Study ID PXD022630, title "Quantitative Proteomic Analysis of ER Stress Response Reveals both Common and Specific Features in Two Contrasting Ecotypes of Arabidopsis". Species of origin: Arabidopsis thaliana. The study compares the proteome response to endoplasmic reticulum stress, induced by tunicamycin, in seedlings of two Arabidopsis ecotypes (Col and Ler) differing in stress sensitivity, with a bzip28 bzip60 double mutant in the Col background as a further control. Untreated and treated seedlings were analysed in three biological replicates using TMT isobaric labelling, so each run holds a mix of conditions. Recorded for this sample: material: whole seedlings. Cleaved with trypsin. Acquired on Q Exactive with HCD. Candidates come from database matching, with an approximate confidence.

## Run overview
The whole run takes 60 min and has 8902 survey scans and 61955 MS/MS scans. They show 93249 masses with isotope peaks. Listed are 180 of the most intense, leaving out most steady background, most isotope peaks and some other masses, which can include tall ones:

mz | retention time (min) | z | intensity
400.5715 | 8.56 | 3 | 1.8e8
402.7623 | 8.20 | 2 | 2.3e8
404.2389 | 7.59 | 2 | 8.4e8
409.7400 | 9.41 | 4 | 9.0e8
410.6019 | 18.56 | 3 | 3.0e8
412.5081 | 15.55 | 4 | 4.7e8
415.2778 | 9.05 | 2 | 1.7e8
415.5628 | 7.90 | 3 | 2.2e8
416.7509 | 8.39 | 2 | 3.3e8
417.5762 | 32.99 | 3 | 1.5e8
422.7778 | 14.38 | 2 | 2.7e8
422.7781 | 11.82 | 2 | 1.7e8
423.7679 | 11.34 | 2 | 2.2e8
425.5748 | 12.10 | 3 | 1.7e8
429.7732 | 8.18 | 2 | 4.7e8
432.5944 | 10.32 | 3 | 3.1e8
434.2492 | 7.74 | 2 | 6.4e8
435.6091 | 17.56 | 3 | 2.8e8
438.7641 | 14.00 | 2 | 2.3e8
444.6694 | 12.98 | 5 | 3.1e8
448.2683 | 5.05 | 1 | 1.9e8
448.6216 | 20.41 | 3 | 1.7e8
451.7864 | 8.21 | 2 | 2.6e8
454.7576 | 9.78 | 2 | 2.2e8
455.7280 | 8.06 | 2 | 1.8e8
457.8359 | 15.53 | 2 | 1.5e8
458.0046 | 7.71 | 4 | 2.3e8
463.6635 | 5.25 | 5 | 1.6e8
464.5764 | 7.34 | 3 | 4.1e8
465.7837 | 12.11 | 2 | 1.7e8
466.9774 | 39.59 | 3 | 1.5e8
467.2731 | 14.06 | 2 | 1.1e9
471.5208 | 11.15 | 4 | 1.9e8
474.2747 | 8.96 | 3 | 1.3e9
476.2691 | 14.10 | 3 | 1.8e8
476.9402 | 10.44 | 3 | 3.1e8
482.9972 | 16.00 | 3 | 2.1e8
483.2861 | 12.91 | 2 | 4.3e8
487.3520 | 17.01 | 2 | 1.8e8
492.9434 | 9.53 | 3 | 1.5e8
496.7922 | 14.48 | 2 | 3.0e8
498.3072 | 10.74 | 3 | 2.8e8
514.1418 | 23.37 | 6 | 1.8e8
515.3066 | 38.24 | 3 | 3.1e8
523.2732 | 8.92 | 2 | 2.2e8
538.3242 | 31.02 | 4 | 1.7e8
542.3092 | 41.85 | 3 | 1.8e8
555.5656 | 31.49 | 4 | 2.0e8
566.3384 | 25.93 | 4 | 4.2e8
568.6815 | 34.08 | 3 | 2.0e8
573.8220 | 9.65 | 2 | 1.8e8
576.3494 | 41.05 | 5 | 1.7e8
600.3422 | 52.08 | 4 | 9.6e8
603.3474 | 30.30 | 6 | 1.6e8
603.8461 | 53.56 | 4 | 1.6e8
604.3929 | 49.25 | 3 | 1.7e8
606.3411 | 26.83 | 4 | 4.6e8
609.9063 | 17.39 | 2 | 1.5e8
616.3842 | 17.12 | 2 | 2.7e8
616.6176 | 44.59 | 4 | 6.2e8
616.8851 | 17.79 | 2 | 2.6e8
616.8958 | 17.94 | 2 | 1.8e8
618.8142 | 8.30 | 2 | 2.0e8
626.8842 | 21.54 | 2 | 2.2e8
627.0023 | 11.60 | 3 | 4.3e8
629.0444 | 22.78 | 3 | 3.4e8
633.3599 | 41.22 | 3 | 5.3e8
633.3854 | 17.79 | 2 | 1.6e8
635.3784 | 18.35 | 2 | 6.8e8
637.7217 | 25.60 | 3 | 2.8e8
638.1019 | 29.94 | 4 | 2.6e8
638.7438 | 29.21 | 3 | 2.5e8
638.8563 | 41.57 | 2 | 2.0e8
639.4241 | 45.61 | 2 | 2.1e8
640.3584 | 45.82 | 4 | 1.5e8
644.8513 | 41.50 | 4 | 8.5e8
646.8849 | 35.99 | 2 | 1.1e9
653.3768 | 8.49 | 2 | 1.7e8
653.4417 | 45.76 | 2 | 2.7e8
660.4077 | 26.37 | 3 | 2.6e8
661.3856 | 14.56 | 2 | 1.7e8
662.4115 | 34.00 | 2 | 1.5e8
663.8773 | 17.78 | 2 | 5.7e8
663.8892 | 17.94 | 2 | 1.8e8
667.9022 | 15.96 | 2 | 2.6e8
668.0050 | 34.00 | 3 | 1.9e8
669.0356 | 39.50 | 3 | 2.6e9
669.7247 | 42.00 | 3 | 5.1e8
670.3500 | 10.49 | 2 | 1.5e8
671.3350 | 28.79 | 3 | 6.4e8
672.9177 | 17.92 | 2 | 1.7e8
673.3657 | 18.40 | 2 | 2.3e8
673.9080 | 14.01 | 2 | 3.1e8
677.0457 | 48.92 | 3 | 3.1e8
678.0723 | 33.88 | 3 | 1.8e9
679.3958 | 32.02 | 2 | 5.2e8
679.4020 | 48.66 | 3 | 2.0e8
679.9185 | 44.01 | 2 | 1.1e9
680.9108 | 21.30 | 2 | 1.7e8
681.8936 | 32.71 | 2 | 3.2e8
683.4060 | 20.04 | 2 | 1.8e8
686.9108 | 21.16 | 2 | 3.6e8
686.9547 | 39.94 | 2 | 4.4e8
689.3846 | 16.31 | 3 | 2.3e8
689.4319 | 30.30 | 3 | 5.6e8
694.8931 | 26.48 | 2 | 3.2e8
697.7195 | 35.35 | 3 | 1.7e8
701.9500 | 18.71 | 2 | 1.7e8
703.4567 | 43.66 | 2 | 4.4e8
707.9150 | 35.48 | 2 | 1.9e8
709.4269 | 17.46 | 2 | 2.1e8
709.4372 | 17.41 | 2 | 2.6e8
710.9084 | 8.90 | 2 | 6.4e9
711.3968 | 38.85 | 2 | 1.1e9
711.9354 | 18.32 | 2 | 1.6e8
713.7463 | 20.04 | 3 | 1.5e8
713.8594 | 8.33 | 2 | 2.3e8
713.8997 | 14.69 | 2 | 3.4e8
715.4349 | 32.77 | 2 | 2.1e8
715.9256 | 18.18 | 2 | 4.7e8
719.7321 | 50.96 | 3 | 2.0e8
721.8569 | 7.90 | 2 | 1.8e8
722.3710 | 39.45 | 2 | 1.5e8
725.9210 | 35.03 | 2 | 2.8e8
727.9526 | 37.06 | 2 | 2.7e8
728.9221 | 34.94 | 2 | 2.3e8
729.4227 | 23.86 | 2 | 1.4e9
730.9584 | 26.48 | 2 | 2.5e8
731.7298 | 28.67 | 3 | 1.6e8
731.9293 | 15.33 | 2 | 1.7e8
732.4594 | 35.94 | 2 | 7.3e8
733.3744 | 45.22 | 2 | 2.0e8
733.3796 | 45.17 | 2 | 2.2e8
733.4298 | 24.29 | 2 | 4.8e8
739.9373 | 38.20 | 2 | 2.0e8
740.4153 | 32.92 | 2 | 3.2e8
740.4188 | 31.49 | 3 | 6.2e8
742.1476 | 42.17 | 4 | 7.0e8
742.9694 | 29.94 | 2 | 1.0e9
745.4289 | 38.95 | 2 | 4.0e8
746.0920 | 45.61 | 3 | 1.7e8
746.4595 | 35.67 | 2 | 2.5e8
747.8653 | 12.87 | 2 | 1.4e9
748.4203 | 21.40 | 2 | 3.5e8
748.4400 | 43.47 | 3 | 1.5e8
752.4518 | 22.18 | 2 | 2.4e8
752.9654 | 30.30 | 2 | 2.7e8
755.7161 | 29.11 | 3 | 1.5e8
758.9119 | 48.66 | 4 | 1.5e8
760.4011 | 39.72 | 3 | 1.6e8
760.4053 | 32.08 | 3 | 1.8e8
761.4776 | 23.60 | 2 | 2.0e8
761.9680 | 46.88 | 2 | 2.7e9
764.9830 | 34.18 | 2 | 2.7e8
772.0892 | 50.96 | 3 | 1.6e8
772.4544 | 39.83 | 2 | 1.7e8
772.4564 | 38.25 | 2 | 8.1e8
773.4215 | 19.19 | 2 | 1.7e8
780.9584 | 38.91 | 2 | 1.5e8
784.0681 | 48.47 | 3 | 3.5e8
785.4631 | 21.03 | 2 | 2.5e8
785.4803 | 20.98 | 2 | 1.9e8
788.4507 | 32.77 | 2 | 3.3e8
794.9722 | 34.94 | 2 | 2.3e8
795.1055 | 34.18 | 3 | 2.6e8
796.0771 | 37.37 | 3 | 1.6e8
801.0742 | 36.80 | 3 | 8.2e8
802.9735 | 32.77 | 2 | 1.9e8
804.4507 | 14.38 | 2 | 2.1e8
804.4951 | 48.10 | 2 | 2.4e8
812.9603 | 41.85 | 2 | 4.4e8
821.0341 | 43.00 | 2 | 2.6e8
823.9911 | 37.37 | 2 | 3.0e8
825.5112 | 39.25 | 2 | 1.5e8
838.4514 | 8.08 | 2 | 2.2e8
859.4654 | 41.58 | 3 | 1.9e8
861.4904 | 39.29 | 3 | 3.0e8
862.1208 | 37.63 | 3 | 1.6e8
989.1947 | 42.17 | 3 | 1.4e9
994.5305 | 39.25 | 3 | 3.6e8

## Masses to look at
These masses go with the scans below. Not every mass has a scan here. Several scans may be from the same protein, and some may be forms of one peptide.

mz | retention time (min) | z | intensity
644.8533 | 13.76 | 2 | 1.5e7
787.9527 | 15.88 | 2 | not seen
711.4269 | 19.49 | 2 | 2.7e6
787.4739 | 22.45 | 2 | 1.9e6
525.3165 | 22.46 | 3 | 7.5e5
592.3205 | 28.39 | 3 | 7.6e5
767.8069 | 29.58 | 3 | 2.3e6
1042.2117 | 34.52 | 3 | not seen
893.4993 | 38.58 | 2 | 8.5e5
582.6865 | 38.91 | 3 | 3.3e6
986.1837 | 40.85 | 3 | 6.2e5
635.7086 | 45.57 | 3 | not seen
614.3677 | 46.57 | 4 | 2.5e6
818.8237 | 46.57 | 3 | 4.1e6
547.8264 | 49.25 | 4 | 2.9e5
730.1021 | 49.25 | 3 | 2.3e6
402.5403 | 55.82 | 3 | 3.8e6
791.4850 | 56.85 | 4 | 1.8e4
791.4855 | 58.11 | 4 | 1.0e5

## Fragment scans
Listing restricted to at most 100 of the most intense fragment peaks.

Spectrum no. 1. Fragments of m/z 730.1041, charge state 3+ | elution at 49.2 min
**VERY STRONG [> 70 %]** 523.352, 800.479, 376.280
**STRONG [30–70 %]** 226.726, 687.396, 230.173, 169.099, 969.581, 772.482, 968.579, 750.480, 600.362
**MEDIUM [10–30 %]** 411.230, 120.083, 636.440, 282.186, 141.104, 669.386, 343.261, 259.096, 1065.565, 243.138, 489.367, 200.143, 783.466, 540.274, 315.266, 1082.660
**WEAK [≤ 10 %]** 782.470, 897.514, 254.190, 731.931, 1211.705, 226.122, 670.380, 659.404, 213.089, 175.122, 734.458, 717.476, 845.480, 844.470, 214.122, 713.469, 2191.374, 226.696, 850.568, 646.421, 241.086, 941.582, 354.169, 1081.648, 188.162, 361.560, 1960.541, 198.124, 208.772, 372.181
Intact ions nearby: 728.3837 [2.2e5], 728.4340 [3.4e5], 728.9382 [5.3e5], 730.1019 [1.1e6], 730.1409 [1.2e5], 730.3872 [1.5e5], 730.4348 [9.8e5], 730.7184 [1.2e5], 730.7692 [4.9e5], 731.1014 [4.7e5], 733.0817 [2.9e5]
Ion assignments:
| m/z | ion |
|---|---|
| 523.352 | y(2) |
| 800.479 | b(6) |
| 376.280 | y(1) |
| 687.396 | b(5) |
| 230.173 | whole tag |
| 169.099 | internal PA |
| 969.581 | b(8) iso1 |
| 772.482 | a(6) |
| 968.579 | b(8) |
| 750.480 | y(4) |
| 600.362 | b(4) |
| 411.230 | internal PAIE |
| 120.083 | F immonium |
| 636.440 | y(3) |
| 282.186 | internal IPA |
| 141.104 | internal PA-CO |
| 669.386 | b(5)-H2O |
| 259.096 | internal EE |
| 243.138 | internal IE |
| 783.466 | b(6)-NH3 |
| 540.274 | internal PAIEE |
| 782.470 | b(6)-H2O |
| 670.380 | b(5)-NH3 |
| 659.404 | a(5) |
| 214.122 | internal VN |
| 241.086 | internal EE-H2O |
| 354.169 | internal IEE-H2O |
| 1081.648 | b(9) |
| 372.181 | internal IEE |
Putative IDs:
* (+229.16)-VGVN(+0.98)SIPAIEEVNIFK(+229.16) (95%)
From: Nascent polypeptide-associated complex subunit beta (At1g73230, Q9CAT7)

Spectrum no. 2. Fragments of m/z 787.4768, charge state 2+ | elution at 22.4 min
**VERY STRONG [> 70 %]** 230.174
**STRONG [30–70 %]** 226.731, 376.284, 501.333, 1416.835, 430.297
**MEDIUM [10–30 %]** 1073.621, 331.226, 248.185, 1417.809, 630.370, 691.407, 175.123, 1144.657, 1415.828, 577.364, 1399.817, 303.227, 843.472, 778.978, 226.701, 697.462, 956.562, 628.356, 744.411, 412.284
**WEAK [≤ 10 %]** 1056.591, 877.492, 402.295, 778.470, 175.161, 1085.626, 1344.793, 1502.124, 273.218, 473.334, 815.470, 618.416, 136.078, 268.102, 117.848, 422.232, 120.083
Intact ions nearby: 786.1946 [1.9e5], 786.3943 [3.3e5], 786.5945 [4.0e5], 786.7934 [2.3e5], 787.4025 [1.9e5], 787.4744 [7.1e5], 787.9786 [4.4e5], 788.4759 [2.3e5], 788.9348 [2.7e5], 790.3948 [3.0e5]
Ion assignments:
| m/z | ion |
|---|---|
| 230.174 | whole tag |
| 376.284 | y(1) |
| 501.333 | b(3) |
| 430.297 | b(2) |
| 1073.621 | y(7) |
| 331.226 | b(1) |
| 691.407 | y(4) |
| 1144.657 | y(8) |
| 577.364 | y(3) |
| 303.227 | a(1) |
| 778.978 | parent-H2O++ iso1 |
| 697.462 | b(5) |
| 412.284 | b(2)-H2O |
| 1056.591 | y(7)-NH3 |
| 877.492 | y(5) |
| 778.470 | parent-H2O++ |
| 473.334 | a(3) |
Putative IDs:
* (+229.16)-TVAPVWNSNK(+229.16) (99%)
From: UDP-xylose transporter 3 (UXT3, Q8RXL8)

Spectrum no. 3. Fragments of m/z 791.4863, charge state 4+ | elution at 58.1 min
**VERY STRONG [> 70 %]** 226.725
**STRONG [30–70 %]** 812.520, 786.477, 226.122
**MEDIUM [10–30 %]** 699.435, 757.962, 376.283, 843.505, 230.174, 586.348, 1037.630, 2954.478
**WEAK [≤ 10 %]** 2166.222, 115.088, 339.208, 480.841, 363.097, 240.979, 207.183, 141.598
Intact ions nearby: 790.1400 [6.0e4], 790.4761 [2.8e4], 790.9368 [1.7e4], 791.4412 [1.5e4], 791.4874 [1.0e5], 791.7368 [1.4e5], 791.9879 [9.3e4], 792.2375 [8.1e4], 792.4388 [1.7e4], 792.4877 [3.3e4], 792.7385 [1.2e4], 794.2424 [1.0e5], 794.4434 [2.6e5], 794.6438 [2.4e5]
Ion assignments:
| m/z | ion |
|---|---|
| 812.520 | b(5) |
| 786.477 | y(10)++ |
| 226.122 | internal PQ |
| 699.435 | b(4) |
| 757.962 | y(9)++ |
| 376.283 | y(1) |
| 230.174 | whole tag |
| 586.348 | b(3) |
| 1037.630 | b(7) |
| 339.208 | internal LPQ |
| 480.841 | y(4)++ |
Putative IDs:
* (+229.16)-LQDILPQIISQLGPDNLDNLK(+229.16)K(+229.16) (90%)
From: Nascent polypeptide-associated complex subunit beta (At1g73230, Q9CAT7)

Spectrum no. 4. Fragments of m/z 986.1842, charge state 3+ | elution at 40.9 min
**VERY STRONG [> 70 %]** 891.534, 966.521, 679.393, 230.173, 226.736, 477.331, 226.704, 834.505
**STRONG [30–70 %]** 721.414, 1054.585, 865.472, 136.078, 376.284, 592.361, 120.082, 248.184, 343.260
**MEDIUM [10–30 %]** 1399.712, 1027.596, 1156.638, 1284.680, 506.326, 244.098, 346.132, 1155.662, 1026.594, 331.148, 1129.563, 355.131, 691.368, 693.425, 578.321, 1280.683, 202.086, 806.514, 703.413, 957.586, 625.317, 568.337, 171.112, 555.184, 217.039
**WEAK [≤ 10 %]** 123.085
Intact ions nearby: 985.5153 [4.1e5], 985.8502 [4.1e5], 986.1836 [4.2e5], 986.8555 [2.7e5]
Ion assignments: no assignments
Putative IDs: no reliable match
Some peaks fit a peptide that may have been co-isolated: (+229.16)-IYSQLGYTEDQFNSITWSDTK(+229.16), charge 3, m/z 985.52; its peaks: y(2) 477.331, b(2) 506.326, b(4) 721.414, y(5) 865.472, y(6) 966.521, b(7) 1054.585, y(9) 1280.683, b(9) 1284.680, b(10) 1399.712

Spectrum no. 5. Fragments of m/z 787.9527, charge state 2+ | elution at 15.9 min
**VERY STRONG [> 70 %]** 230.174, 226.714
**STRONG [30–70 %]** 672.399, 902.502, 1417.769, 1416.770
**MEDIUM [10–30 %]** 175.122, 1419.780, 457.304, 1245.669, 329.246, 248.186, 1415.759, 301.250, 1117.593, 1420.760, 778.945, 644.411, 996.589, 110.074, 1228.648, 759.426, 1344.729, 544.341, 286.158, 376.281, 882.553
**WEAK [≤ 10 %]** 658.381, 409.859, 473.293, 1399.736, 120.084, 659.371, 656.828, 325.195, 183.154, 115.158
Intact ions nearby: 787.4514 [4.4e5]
Ion assignments: no assignments
Putative IDs: no confident match

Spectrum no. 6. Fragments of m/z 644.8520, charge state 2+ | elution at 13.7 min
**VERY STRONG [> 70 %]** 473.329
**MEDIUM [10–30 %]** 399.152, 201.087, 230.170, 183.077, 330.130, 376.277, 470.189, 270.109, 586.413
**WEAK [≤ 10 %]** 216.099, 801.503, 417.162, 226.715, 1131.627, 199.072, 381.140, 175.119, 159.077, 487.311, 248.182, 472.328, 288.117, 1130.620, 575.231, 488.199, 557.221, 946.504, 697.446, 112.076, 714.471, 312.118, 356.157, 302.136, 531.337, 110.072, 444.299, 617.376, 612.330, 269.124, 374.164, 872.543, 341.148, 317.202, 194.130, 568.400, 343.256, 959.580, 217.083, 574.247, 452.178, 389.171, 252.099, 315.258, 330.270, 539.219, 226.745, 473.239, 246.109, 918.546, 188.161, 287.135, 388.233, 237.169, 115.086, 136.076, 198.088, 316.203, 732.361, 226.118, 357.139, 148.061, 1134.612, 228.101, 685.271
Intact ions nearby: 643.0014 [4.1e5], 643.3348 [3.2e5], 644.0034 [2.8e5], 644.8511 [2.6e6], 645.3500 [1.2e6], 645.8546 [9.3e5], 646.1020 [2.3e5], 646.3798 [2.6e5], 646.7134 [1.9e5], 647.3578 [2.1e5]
Ion assignments:
| m/z | ion |
|---|---|
| 473.329 | y(2) |
| 399.152 | b(4)-H2O |
| 201.087 | b(2) |
| 230.170 | whole tag |
| 183.077 | b(2)-H2O |
| 330.130 | b(3) |
| 376.277 | y(1) |
| 470.189 | b(5)-H2O |
| 270.109 | internal AES-H2O |
| 586.413 | y(3) |
| 216.099 | internal SQ |
| 801.503 | y(5) |
| 417.162 | b(4) |
| 199.072 | internal ES-H2O |
| 159.077 | internal SA |
| 288.117 | internal AES |
| 575.231 | b(6) |
| 488.199 | b(5) |
| 557.221 | b(6)-H2O |
| 697.446 | y(4)-NH3 |
| 714.471 | y(4) |
| 312.118 | b(3)-H2O |
| 302.136 | a(3) |
| 269.124 | internal ASQ-H2O |
| 374.164 | internal SASQ |
| 872.543 | y(6) |
| 568.400 | y(3)-H2O |
| 959.580 | y(7) |
| 217.083 | internal ES |
| 389.171 | a(4) |
| 246.109 | internal SAS |
| 287.135 | internal ASQ |
| 198.088 | internal SQ-H2O |
| 228.101 | internal SAS-H2O |
Putative IDs:
* (+42.01)-SAESASQIPK(+229.16) (90%)
From: PITH domain-containing protein At3g04780 (At3g04780, Q9SQZ9)

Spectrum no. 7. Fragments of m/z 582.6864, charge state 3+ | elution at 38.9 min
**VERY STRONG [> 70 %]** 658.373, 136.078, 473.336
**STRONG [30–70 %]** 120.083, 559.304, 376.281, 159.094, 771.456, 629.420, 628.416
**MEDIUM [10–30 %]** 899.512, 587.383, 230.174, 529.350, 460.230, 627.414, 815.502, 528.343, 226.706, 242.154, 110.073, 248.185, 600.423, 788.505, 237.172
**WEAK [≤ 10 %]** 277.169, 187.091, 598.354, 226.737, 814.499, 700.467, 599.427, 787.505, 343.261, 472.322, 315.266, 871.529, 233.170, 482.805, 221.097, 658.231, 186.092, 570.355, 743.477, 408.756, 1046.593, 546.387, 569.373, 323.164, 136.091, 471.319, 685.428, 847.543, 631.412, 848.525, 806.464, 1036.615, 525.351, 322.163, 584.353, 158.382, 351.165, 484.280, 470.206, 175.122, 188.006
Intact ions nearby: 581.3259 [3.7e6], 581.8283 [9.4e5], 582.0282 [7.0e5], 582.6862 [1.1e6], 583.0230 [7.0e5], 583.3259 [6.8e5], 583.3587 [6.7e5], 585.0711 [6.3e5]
Ion assignments:
| m/z | ion |
|---|---|
| 658.373 | b(4) |
| 473.336 | y(2) |
| 120.083 | F immonium |
| 559.304 | b(3) |
| 376.281 | y(1) |
| 771.456 | b(5) |
| 899.512 | b(6) |
| 587.383 | y(3) |
| 230.174 | whole tag |
| 460.230 | b(2) |
| 242.154 | internal IQ |
| 237.172 | y(2)++ |
| 700.467 | y(4) |
| 871.529 | a(6) |
| 570.355 | y(3)-NH3 |
| 1046.593 | b(7) |
| 569.373 | y(3)-H2O |
| 847.543 | y(5) |
Putative IDs:
* (+229.16)-DDVVIQFINPK(+229.16) (99%)
From: Nascent polypeptide-associated complex subunit beta (At1g73230, Q9CAT7) (or a close relative)

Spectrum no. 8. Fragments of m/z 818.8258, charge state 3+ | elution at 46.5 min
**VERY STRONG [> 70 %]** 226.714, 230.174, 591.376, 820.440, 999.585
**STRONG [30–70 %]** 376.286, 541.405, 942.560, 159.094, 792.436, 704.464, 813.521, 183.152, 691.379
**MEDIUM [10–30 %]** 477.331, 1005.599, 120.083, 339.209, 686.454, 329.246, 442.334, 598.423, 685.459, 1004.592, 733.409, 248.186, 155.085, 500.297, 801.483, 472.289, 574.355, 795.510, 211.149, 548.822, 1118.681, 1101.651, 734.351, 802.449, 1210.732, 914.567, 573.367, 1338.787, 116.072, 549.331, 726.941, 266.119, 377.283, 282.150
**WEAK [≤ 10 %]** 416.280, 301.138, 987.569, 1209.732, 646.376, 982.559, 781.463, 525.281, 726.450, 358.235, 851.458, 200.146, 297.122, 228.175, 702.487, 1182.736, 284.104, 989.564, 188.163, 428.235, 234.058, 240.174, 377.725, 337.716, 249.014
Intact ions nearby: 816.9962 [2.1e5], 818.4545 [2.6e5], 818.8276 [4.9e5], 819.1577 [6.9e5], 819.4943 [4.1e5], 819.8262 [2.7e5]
Ion assignments:
| m/z | ion |
|---|---|
| 230.174 | whole tag |
| 591.376 | y(3) |
| 999.585 | b(8) |
| 376.286 | y(1) |
| 541.405 | b(3) |
| 942.560 | b(7) |
| 159.094 | W immonium |
| 704.464 | y(4) |
| 813.521 | b(6) |
| 183.152 | internal PL-CO |
| 477.331 | y(2) |
| 1005.599 | y(6) iso1 |
| 339.209 | internal PLQ |
| 686.454 | y(4)-H2O |
| 329.246 | b(1) |
| 442.334 | b(2) |
| 598.423 | b(4) |
| 685.459 | b(5) |
| 1004.592 | y(6) |
| 155.085 | internal GP |
| 801.483 | y(5)-NH3 |
| 574.355 | y(3)-NH3 |
| 795.510 | b(6)-H2O |
| 211.149 | internal PL |
| 1210.732 | b(10) iso1 |
| 914.567 | a(7) |
| 573.367 | y(3)-H2O |
| 377.283 | y(1) iso1 |
| 301.138 | internal WN |
| 987.569 | y(6)-NH3 |
| 1209.732 | b(10) |
| 982.559 | b(8)-NH3 |
| 428.235 | internal QLW |
Putative IDs:
* (+229.16)-VLVGSQEGPLQLWNINTK(+229.16) (99%)
From: Putative WD-repeat membrane protein (T1J1.5, Q9ZPH3)

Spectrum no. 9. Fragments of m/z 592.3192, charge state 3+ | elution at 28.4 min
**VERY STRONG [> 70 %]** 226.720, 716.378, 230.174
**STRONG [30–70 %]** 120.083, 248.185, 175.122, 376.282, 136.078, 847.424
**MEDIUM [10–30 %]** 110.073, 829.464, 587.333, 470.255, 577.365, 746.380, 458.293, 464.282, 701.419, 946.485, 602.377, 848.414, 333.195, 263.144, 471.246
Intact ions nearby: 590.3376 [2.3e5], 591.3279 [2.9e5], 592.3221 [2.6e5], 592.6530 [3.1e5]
Ion assignments:
| m/z | ion |
|---|---|
| 716.378 | b(4) |
| 230.174 | whole tag |
| 120.083 | F immonium |
| 175.122 | y(1) |
| 847.424 | y(7) |
| 110.073 | H immonium |
| 829.464 | b(5) |
| 587.333 | b(3) |
| 470.255 | y(4) |
| 746.380 | y(6) |
| 458.293 | b(2) |
| 946.485 | y(8) |
| 848.414 | y(7) iso1 |
| 333.195 | y(3) |
| 471.246 | internal EEIV |
Putative IDs:
* (+229.16)-LDEEIVTFEHASR (99%)
From: Putative WD-repeat membrane protein (T1J1.5, Q9ZPH3)

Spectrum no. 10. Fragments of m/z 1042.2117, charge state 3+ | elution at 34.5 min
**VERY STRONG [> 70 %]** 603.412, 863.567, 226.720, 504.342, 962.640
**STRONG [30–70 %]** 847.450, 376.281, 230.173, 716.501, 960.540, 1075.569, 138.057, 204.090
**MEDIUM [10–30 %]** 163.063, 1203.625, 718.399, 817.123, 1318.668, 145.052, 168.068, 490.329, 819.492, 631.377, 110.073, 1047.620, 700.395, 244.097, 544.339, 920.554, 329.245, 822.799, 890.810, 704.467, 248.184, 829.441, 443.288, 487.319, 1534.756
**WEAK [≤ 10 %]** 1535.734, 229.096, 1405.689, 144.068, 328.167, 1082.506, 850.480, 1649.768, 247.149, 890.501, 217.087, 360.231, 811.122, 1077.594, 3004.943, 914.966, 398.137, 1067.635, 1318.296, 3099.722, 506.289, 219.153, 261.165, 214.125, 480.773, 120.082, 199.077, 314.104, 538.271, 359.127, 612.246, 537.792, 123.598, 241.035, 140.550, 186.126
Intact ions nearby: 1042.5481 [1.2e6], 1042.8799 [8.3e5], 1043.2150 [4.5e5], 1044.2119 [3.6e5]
Ion assignments:
| m/z | ion |
|---|---|
| 603.412 | y(3) |
| 863.567 | y(5) |
| 504.342 | y(2) |
| 962.640 | y(6) |
| 847.450 | b(6) |
| 376.281 | y(1) |
| 230.173 | whole tag |
| 716.501 | y(4) |
| 960.540 | b(7) |
| 1075.569 | b(8) |
| 1203.625 | b(9) |
| 718.399 | b(5) |
| 1318.668 | b(10) |
| 631.377 | b(4) |
| 700.395 | b(5)-H2O |
| 244.097 | internal DQ |
| 544.339 | b(3) |
| 329.245 | b(1) |
| 829.441 | b(6)-H2O |
| 443.288 | b(2) |
| 487.319 | y(2)-NH3 |
| 1534.756 | b(12) |
| 1535.734 | b(12) iso1 |
| 229.096 | internal NN |
| 1405.689 | b(11) |
| 328.167 | internal NNV |
| 1649.768 | b(13) |
| 247.149 | internal VF |
| 217.087 | internal SE |
| 360.231 | internal VFI |
| 219.153 | internal VF-CO |
| 261.165 | internal FI |
| 214.125 | internal NV |
| 120.082 | F immonium |
| 199.077 | internal SE-H2O |
| 359.127 | internal DQD |
| 186.126 | internal NV-CO |
Putative IDs:
* (+229.16)-VNTSSELDQDSEDGENNVVFIVQK(+229.16) (99%)
From: Probable methyltransferase PMT8 (At1g04430, Q940J9)

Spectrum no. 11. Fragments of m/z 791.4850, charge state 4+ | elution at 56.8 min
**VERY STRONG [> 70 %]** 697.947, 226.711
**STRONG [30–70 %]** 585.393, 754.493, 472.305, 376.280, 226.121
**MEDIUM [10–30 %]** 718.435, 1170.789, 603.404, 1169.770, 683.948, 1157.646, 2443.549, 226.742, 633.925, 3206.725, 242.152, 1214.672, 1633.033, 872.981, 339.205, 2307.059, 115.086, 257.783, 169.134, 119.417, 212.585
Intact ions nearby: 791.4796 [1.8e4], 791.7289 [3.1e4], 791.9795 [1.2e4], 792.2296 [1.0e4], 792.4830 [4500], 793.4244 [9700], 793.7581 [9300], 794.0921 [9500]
Ion assignments:
| m/z | ion |
|---|---|
| 697.947 | b(8)++ |
| 585.393 | b(6)++ |
| 754.493 | b(9)++ |
| 472.305 | b(4)++ |
| 376.280 | y(1) |
| 226.121 | internal PQ |
| 718.435 | y(4) |
| 1170.789 | b(6) iso1 |
| 603.404 | y(3) |
| 1169.770 | b(6) |
| 1157.646 | y(8) |
| 633.925 | b(7)++ |
| 242.152 | internal LQ |
| 1214.672 | y(9) |
| 339.205 | internal LPQ |
Putative IDs:
* (+229.16)-K(+229.16)LQDILPQIISQLGPDNLDNLK(+229.16) (90%)
From: Nascent polypeptide-associated complex subunit beta (At1g73230, Q9CAT7)

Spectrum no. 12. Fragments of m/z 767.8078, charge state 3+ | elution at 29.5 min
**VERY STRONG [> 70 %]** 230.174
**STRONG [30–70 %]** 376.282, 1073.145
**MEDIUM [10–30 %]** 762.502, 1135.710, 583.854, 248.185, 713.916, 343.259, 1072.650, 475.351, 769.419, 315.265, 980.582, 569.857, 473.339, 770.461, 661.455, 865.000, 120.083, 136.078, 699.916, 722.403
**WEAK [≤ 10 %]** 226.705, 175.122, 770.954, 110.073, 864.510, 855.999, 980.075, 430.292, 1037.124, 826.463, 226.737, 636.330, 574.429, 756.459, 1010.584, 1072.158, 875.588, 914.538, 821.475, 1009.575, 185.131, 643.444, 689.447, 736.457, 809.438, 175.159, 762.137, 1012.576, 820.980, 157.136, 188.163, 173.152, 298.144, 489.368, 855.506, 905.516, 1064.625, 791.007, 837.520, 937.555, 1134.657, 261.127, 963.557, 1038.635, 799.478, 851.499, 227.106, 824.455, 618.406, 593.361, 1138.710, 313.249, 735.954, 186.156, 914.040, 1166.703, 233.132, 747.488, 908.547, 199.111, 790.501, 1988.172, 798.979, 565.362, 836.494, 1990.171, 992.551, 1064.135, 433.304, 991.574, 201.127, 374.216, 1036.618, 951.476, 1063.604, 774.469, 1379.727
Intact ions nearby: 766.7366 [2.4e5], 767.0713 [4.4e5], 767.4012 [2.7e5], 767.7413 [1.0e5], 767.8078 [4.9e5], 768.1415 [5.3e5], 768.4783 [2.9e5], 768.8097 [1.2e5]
Ion assignments:
| m/z | ion |
|---|---|
| 230.174 | whole tag |
| 376.282 | y(1) |
| 762.502 | y(5) |
| 1135.710 | y(8) |
| 583.854 | b(6)++ |
| 713.916 | b(8)++ |
| 343.259 | b(1) |
| 475.351 | y(2) |
| 315.265 | a(1) |
| 980.582 | y(13)++ iso1 |
| 770.461 | b(9)++ |
| 661.455 | y(4) |
| 865.000 | b(11)++ iso1 |
| 136.078 | Y immonium |
| 722.403 | b(4) |
| 770.954 | b(9)++ iso1 |
| 864.510 | b(11)++ |
| 980.075 | y(13)++ |
| 430.292 | b(2) |
| 574.429 | y(3) |
| 875.588 | y(6) |
| 914.538 | b(12)++ iso1 |
| 821.475 | b(10)++ iso1 |
| 643.444 | y(4)-H2O |
| 809.438 | b(5) |
| 762.137 | parent-NH3+++ |
| 820.980 | b(10)++ |
| 905.516 | b(12)-NH3++ |
| 791.007 | y(10)++ iso1 |
| 963.557 | b(13)++ |
| 593.361 | b(3) |
| 1138.710 | a(6) |
| 914.040 | b(12)++ |
| 1166.703 | b(6) |
| 790.501 | y(10)++ |
| 565.362 | a(3) |
| 374.216 | internal PYI |
Putative IDs:
* (+229.16)-ISYESK(+229.16)PYITSVVK(+229.16) (99%)
From: hypothetical protein (AT9943_LOCUS3214, A0A7G2E0W2)

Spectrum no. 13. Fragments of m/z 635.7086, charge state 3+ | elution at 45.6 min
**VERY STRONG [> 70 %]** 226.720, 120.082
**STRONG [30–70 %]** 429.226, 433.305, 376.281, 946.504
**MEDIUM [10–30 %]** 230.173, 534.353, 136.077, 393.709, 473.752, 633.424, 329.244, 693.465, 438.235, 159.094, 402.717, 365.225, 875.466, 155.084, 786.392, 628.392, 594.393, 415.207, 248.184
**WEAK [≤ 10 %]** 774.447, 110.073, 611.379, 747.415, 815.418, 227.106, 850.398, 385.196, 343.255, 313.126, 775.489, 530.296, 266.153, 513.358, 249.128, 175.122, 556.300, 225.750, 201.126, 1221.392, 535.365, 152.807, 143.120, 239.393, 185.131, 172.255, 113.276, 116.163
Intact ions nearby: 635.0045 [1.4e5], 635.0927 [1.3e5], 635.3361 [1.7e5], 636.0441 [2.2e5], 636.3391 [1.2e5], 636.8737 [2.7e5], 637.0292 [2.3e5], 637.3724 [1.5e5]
Ion assignments:
| m/z | ion |
|---|---|
| 120.082 | F immonium |
| 433.305 | y(2) |
| 376.281 | y(1) |
| 946.504 | b(7) |
| 230.173 | whole tag |
| 534.353 | y(3) |
| 633.424 | y(4) |
| 875.466 | b(6) |
| 775.489 | y(6) |
| 556.300 | b(3) |
| 535.365 | y(3) iso1 |
Putative IDs:
* (+229.16)-DPNFTAALAAAVTGK(+229.16) (99%)
From: Probable WRKY transcription factor 40 (WRKY40, Q9SAH7)

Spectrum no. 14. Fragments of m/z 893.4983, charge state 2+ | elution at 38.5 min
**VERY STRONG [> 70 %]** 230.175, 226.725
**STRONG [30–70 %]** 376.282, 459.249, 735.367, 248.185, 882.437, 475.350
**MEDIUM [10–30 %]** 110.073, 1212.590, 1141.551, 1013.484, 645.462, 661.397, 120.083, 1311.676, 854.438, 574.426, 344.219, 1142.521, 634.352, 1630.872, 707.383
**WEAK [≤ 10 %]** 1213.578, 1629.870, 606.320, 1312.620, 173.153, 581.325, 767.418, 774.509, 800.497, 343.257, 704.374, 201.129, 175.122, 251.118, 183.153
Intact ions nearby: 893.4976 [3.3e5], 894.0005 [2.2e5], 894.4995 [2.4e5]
Ion assignments:
| m/z | ion |
|---|---|
| 230.175 | whole tag |
| 376.282 | y(1) |
| 459.249 | b(2) |
| 735.367 | b(4) |
| 882.437 | b(5) |
| 475.350 | y(2) |
| 1212.590 | b(8) |
| 1141.551 | b(7) |
| 1013.484 | b(6) |
| 645.462 | y(4) |
| 120.083 | F immonium |
| 1311.676 | b(9) |
| 854.438 | a(5) |
| 574.426 | y(3) |
| 344.219 | b(1) |
| 1213.578 | b(8) iso1 |
| 606.320 | b(3) |
Putative IDs:
* (+229.16)-NDFEFMQAVVK(+229.16) (99%)
From: Putative WD-repeat membrane protein (T1J1.5, Q9ZPH3)

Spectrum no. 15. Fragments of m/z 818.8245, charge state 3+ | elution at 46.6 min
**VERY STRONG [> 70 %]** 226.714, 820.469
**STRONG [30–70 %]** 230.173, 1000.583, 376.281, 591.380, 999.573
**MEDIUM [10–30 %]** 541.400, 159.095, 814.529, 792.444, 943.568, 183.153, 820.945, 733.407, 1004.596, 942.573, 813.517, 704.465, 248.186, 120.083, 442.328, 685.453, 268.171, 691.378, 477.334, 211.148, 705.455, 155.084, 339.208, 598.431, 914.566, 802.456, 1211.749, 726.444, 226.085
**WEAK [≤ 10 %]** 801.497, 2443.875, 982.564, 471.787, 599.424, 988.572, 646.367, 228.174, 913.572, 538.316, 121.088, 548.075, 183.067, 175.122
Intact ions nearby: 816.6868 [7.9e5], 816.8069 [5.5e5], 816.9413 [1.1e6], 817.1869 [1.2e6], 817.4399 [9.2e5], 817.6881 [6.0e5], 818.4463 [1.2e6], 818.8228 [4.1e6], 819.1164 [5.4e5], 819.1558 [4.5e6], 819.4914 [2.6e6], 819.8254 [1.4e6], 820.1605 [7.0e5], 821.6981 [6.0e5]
The same precursor as scan 8 and at about the same time. The peaks in common include scan 8's b(6), b(7), b(8), y(1), y(2), y(3), y(4) and y(6).
Ion assignments:
| m/z | ion |
|---|---|
| 230.173 | whole tag |
| 376.281 | y(1) |
| 591.380 | y(3) |
| 999.573 | b(8) |
| 541.400 | b(3) |
| 159.095 | W immonium |
| 943.568 | b(7) iso1 |
| 1004.596 | y(6) |
| 942.573 | b(7) |
| 813.517 | b(6) |
| 704.465 | y(4) |
| 442.328 | b(2) |
| 685.453 | b(5) |
| 268.171 | internal GPL |
| 477.334 | y(2) |
| 339.208 | internal PLQ |
| 598.431 | b(4) |
| 914.566 | a(7) |
| 801.497 | y(5)-NH3 |
| 982.564 | b(8)-NH3 |
| 599.424 | b(4) iso1 |
Putative IDs:
* (+229.16)-VLVGSQEGPLQLWNINTK(+229.16) (99%)
From: Putative WD-repeat membrane protein (T1J1.5, Q9ZPH3)

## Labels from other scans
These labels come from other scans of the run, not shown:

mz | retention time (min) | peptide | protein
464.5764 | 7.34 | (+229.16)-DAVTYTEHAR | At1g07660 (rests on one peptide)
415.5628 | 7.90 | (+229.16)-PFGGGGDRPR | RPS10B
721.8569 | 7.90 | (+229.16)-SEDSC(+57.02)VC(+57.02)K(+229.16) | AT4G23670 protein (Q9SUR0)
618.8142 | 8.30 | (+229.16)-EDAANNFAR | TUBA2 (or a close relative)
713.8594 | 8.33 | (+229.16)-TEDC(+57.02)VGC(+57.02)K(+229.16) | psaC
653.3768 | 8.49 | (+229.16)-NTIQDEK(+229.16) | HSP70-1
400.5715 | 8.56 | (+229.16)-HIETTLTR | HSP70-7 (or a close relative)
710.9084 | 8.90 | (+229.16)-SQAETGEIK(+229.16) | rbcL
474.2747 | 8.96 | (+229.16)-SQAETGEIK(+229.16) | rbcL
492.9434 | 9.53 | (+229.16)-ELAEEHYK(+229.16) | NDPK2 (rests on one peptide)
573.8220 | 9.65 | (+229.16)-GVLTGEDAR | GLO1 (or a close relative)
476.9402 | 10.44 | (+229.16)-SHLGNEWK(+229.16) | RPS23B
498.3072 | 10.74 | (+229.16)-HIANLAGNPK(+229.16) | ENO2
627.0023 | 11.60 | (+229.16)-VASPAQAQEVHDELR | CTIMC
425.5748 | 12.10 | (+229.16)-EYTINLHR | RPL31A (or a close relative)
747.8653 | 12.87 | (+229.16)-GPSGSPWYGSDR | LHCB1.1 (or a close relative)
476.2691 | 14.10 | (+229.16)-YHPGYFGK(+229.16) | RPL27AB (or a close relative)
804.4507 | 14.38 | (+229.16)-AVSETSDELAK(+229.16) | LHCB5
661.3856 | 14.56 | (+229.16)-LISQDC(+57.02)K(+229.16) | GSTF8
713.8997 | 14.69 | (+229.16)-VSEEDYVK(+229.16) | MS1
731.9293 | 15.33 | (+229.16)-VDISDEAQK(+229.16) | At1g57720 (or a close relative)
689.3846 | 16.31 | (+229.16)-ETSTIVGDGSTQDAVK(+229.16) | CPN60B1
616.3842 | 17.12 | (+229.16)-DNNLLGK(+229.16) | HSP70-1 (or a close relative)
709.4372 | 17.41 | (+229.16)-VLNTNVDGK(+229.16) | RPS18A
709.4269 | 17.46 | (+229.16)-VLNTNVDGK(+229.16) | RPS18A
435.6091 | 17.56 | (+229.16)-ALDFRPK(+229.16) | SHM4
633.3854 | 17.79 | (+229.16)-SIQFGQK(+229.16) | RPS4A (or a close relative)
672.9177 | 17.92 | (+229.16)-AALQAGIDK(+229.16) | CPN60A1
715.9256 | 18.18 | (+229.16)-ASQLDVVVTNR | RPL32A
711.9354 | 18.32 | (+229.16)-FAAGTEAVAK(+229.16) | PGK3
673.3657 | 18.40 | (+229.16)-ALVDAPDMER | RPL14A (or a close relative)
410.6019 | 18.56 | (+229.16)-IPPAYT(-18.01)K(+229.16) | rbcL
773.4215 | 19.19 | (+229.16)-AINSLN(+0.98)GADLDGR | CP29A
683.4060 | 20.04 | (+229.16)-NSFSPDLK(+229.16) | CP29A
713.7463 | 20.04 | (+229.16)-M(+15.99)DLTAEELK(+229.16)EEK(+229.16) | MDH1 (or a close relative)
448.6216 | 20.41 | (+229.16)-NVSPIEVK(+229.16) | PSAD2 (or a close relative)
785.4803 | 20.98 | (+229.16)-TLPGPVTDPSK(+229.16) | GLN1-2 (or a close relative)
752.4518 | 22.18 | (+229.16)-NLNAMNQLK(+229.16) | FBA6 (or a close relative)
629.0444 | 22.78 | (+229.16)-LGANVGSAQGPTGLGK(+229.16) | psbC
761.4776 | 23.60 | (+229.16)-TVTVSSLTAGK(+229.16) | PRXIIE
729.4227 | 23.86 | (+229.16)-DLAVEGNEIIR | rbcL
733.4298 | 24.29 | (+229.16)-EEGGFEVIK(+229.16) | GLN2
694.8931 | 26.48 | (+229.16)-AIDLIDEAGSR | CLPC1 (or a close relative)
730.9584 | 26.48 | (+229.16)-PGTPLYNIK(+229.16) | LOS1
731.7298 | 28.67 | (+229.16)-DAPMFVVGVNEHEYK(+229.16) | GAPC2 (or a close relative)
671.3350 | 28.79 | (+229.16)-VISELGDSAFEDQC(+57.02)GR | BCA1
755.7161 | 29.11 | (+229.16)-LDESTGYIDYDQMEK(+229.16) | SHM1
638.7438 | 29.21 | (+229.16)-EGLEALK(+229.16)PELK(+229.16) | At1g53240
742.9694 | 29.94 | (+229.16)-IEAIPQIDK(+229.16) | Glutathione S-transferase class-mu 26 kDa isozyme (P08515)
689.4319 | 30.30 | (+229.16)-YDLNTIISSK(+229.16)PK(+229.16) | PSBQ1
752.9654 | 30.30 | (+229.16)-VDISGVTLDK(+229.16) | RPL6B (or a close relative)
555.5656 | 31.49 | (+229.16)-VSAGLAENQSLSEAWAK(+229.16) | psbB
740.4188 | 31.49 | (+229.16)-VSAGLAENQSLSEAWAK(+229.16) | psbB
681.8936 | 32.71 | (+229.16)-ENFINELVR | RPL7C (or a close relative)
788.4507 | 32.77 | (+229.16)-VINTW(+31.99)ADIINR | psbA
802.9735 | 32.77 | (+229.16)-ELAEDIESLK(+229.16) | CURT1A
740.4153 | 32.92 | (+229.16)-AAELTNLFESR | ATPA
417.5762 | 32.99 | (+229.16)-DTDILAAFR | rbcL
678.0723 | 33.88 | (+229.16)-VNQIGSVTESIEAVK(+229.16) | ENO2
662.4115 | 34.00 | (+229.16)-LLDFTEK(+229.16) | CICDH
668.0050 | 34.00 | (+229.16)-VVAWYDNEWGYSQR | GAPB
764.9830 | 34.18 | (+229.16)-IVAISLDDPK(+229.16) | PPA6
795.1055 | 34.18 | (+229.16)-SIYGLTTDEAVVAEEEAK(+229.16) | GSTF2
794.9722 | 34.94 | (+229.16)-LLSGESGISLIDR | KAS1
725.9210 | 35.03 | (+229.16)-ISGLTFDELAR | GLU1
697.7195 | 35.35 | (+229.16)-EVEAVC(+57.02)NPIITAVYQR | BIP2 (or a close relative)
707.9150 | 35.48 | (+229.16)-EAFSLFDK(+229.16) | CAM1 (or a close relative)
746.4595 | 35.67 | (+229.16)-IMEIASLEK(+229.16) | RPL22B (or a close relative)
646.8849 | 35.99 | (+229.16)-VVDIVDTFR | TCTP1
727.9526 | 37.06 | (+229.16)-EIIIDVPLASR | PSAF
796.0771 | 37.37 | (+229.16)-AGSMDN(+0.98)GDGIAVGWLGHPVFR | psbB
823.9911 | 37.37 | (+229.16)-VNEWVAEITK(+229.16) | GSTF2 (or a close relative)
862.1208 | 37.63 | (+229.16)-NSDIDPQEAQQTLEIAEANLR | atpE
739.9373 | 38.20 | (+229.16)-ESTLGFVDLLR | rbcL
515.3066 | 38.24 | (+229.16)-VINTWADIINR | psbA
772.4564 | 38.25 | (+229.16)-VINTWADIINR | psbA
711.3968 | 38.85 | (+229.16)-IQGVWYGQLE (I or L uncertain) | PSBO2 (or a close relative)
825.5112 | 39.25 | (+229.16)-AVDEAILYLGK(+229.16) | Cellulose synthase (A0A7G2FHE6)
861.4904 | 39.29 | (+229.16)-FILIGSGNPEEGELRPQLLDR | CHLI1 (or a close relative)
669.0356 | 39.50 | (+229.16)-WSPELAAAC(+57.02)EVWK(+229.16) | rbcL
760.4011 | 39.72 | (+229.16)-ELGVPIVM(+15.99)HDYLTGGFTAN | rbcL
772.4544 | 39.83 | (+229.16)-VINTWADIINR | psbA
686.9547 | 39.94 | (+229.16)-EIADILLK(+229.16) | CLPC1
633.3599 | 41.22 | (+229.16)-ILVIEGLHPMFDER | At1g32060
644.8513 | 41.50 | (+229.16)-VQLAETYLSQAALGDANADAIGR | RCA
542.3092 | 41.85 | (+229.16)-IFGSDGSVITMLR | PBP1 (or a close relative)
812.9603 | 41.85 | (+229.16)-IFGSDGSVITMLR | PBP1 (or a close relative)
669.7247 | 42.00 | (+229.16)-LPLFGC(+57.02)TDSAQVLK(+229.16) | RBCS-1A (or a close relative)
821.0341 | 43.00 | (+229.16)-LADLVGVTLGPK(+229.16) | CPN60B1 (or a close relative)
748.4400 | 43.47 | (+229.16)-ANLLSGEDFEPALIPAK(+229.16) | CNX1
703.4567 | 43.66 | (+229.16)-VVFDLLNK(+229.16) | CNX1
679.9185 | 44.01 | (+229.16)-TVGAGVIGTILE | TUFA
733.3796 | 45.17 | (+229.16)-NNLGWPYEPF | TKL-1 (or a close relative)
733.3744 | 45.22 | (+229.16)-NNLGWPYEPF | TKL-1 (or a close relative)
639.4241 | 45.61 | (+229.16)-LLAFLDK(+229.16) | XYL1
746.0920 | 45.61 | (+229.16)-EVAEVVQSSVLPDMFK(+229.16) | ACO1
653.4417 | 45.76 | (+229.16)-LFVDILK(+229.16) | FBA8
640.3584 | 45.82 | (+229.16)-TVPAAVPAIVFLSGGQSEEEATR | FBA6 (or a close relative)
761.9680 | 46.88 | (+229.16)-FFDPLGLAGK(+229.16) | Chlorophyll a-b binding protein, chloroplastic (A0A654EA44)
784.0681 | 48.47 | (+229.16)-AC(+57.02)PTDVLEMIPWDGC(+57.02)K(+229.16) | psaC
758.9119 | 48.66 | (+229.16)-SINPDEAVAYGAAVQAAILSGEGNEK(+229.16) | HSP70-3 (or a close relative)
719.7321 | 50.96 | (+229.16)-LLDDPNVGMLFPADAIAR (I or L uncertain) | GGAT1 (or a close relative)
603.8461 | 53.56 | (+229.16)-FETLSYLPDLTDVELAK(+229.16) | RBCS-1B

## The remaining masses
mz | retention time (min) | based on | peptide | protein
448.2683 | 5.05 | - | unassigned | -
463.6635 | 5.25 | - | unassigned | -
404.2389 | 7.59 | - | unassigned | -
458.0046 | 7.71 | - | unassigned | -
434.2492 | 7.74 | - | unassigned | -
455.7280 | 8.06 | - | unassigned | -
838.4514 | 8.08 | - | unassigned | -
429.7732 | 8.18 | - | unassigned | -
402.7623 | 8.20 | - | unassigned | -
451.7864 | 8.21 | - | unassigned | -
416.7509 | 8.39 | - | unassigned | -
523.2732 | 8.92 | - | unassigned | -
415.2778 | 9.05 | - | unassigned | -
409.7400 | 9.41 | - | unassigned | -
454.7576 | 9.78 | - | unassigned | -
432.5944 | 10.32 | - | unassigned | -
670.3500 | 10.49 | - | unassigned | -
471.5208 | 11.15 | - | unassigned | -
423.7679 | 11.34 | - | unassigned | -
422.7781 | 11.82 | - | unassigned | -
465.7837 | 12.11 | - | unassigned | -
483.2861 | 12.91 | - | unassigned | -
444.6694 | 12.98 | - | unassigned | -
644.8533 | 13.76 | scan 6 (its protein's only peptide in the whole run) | (+42.01)-SAESASQIPK(+229.16) | At3g04780 (rests on one peptide)
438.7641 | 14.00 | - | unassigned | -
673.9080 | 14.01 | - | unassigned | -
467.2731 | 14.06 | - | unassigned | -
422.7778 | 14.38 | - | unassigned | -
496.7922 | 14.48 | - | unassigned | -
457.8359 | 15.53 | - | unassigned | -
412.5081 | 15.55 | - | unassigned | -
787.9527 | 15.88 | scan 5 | unassigned | -
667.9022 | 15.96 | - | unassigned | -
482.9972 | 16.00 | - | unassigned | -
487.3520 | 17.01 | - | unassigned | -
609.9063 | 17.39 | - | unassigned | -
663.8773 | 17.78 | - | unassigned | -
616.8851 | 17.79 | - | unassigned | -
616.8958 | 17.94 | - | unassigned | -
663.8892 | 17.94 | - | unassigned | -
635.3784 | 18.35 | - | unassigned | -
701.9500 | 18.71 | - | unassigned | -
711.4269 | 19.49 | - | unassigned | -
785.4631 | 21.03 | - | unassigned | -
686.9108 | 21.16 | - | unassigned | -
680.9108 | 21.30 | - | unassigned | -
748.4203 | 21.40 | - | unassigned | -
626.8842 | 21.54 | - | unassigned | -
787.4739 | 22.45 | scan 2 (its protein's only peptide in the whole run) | (+229.16)-TVAPVWNSNK(+229.16) | UXT3 (rests on one peptide)
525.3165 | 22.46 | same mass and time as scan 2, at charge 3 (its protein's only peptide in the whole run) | (+229.16)-TVAPVWNSNK(+229.16) | UXT3 (rests on one peptide)
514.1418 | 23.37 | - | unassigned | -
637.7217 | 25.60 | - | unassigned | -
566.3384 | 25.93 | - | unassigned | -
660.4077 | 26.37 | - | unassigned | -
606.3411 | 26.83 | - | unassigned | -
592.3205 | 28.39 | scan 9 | (+229.16)-LDEEIVTFEHASR | T1J1.5
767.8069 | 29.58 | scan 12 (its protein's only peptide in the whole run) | (+229.16)-ISYESK(+229.16)PYITSVVK(+229.16) | hypothetical protein (A0A7G2E0W2) (rests on one peptide)
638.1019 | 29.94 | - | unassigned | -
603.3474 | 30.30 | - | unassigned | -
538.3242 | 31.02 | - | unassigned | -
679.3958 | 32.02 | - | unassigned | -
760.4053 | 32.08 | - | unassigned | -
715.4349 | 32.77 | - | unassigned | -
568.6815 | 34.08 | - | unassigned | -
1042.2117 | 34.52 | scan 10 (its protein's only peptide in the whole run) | (+229.16)-VNTSSELDQDSEDGENNVVFIVQK(+229.16) | At1g04430 (rests on one peptide)
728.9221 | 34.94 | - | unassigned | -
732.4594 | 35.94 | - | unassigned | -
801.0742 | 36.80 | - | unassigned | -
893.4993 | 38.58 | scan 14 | (+229.16)-NDFEFMQAVVK(+229.16) | T1J1.5
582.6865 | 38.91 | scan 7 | (+229.16)-DDVVIQFINPK(+229.16) | At1g73230 (or a close relative)
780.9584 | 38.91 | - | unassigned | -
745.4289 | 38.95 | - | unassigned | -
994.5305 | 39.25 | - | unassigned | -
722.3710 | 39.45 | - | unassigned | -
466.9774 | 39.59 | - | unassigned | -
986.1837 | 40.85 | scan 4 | unassigned | -
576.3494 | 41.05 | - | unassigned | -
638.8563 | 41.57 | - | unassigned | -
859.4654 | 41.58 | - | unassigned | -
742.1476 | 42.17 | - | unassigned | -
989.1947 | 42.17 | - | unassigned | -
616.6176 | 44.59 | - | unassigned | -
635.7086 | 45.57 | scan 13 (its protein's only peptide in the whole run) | (+229.16)-DPNFTAALAAAVTGK(+229.16) | WRKY40 (rests on one peptide)
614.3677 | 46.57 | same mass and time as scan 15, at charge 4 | (+229.16)-VLVGSQEGPLQLWNINTK(+229.16) | T1J1.5
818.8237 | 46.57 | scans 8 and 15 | (+229.16)-VLVGSQEGPLQLWNINTK(+229.16) | T1J1.5
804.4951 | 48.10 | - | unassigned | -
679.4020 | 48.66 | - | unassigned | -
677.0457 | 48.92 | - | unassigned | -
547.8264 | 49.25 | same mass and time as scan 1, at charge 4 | (+229.16)-VGVN(+0.98)SIPAIEEVNIFK(+229.16) | At1g73230
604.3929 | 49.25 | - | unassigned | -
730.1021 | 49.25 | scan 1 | (+229.16)-VGVN(+0.98)SIPAIEEVNIFK(+229.16) | At1g73230
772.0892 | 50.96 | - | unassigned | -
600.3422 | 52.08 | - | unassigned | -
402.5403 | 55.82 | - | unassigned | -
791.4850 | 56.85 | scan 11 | (+229.16)-K(+229.16)LQDILPQIISQLGPDNLDNLK(+229.16) | At1g73230
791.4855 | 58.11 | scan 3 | (+229.16)-LQDILPQIISQLGPDNLDNLK(+229.16)K(+229.16) | At1g73230

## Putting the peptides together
- Scans 1, 3, 7 and 11: 4 peptides of Nascent polypeptide-associated complex subunit beta (At1g73230, Q9CAT7). These scans cover residues 46-72 and 92-114 of its 165 residues. 1 of the peptides could also come from a close relative.
- Scans 8, 9, 14 and 15: 3 peptides of Putative WD-repeat membrane protein (T1J1.5, Q9ZPH3). These scans cover residues 161-178, 219-231 and 868-878 of its 931 residues.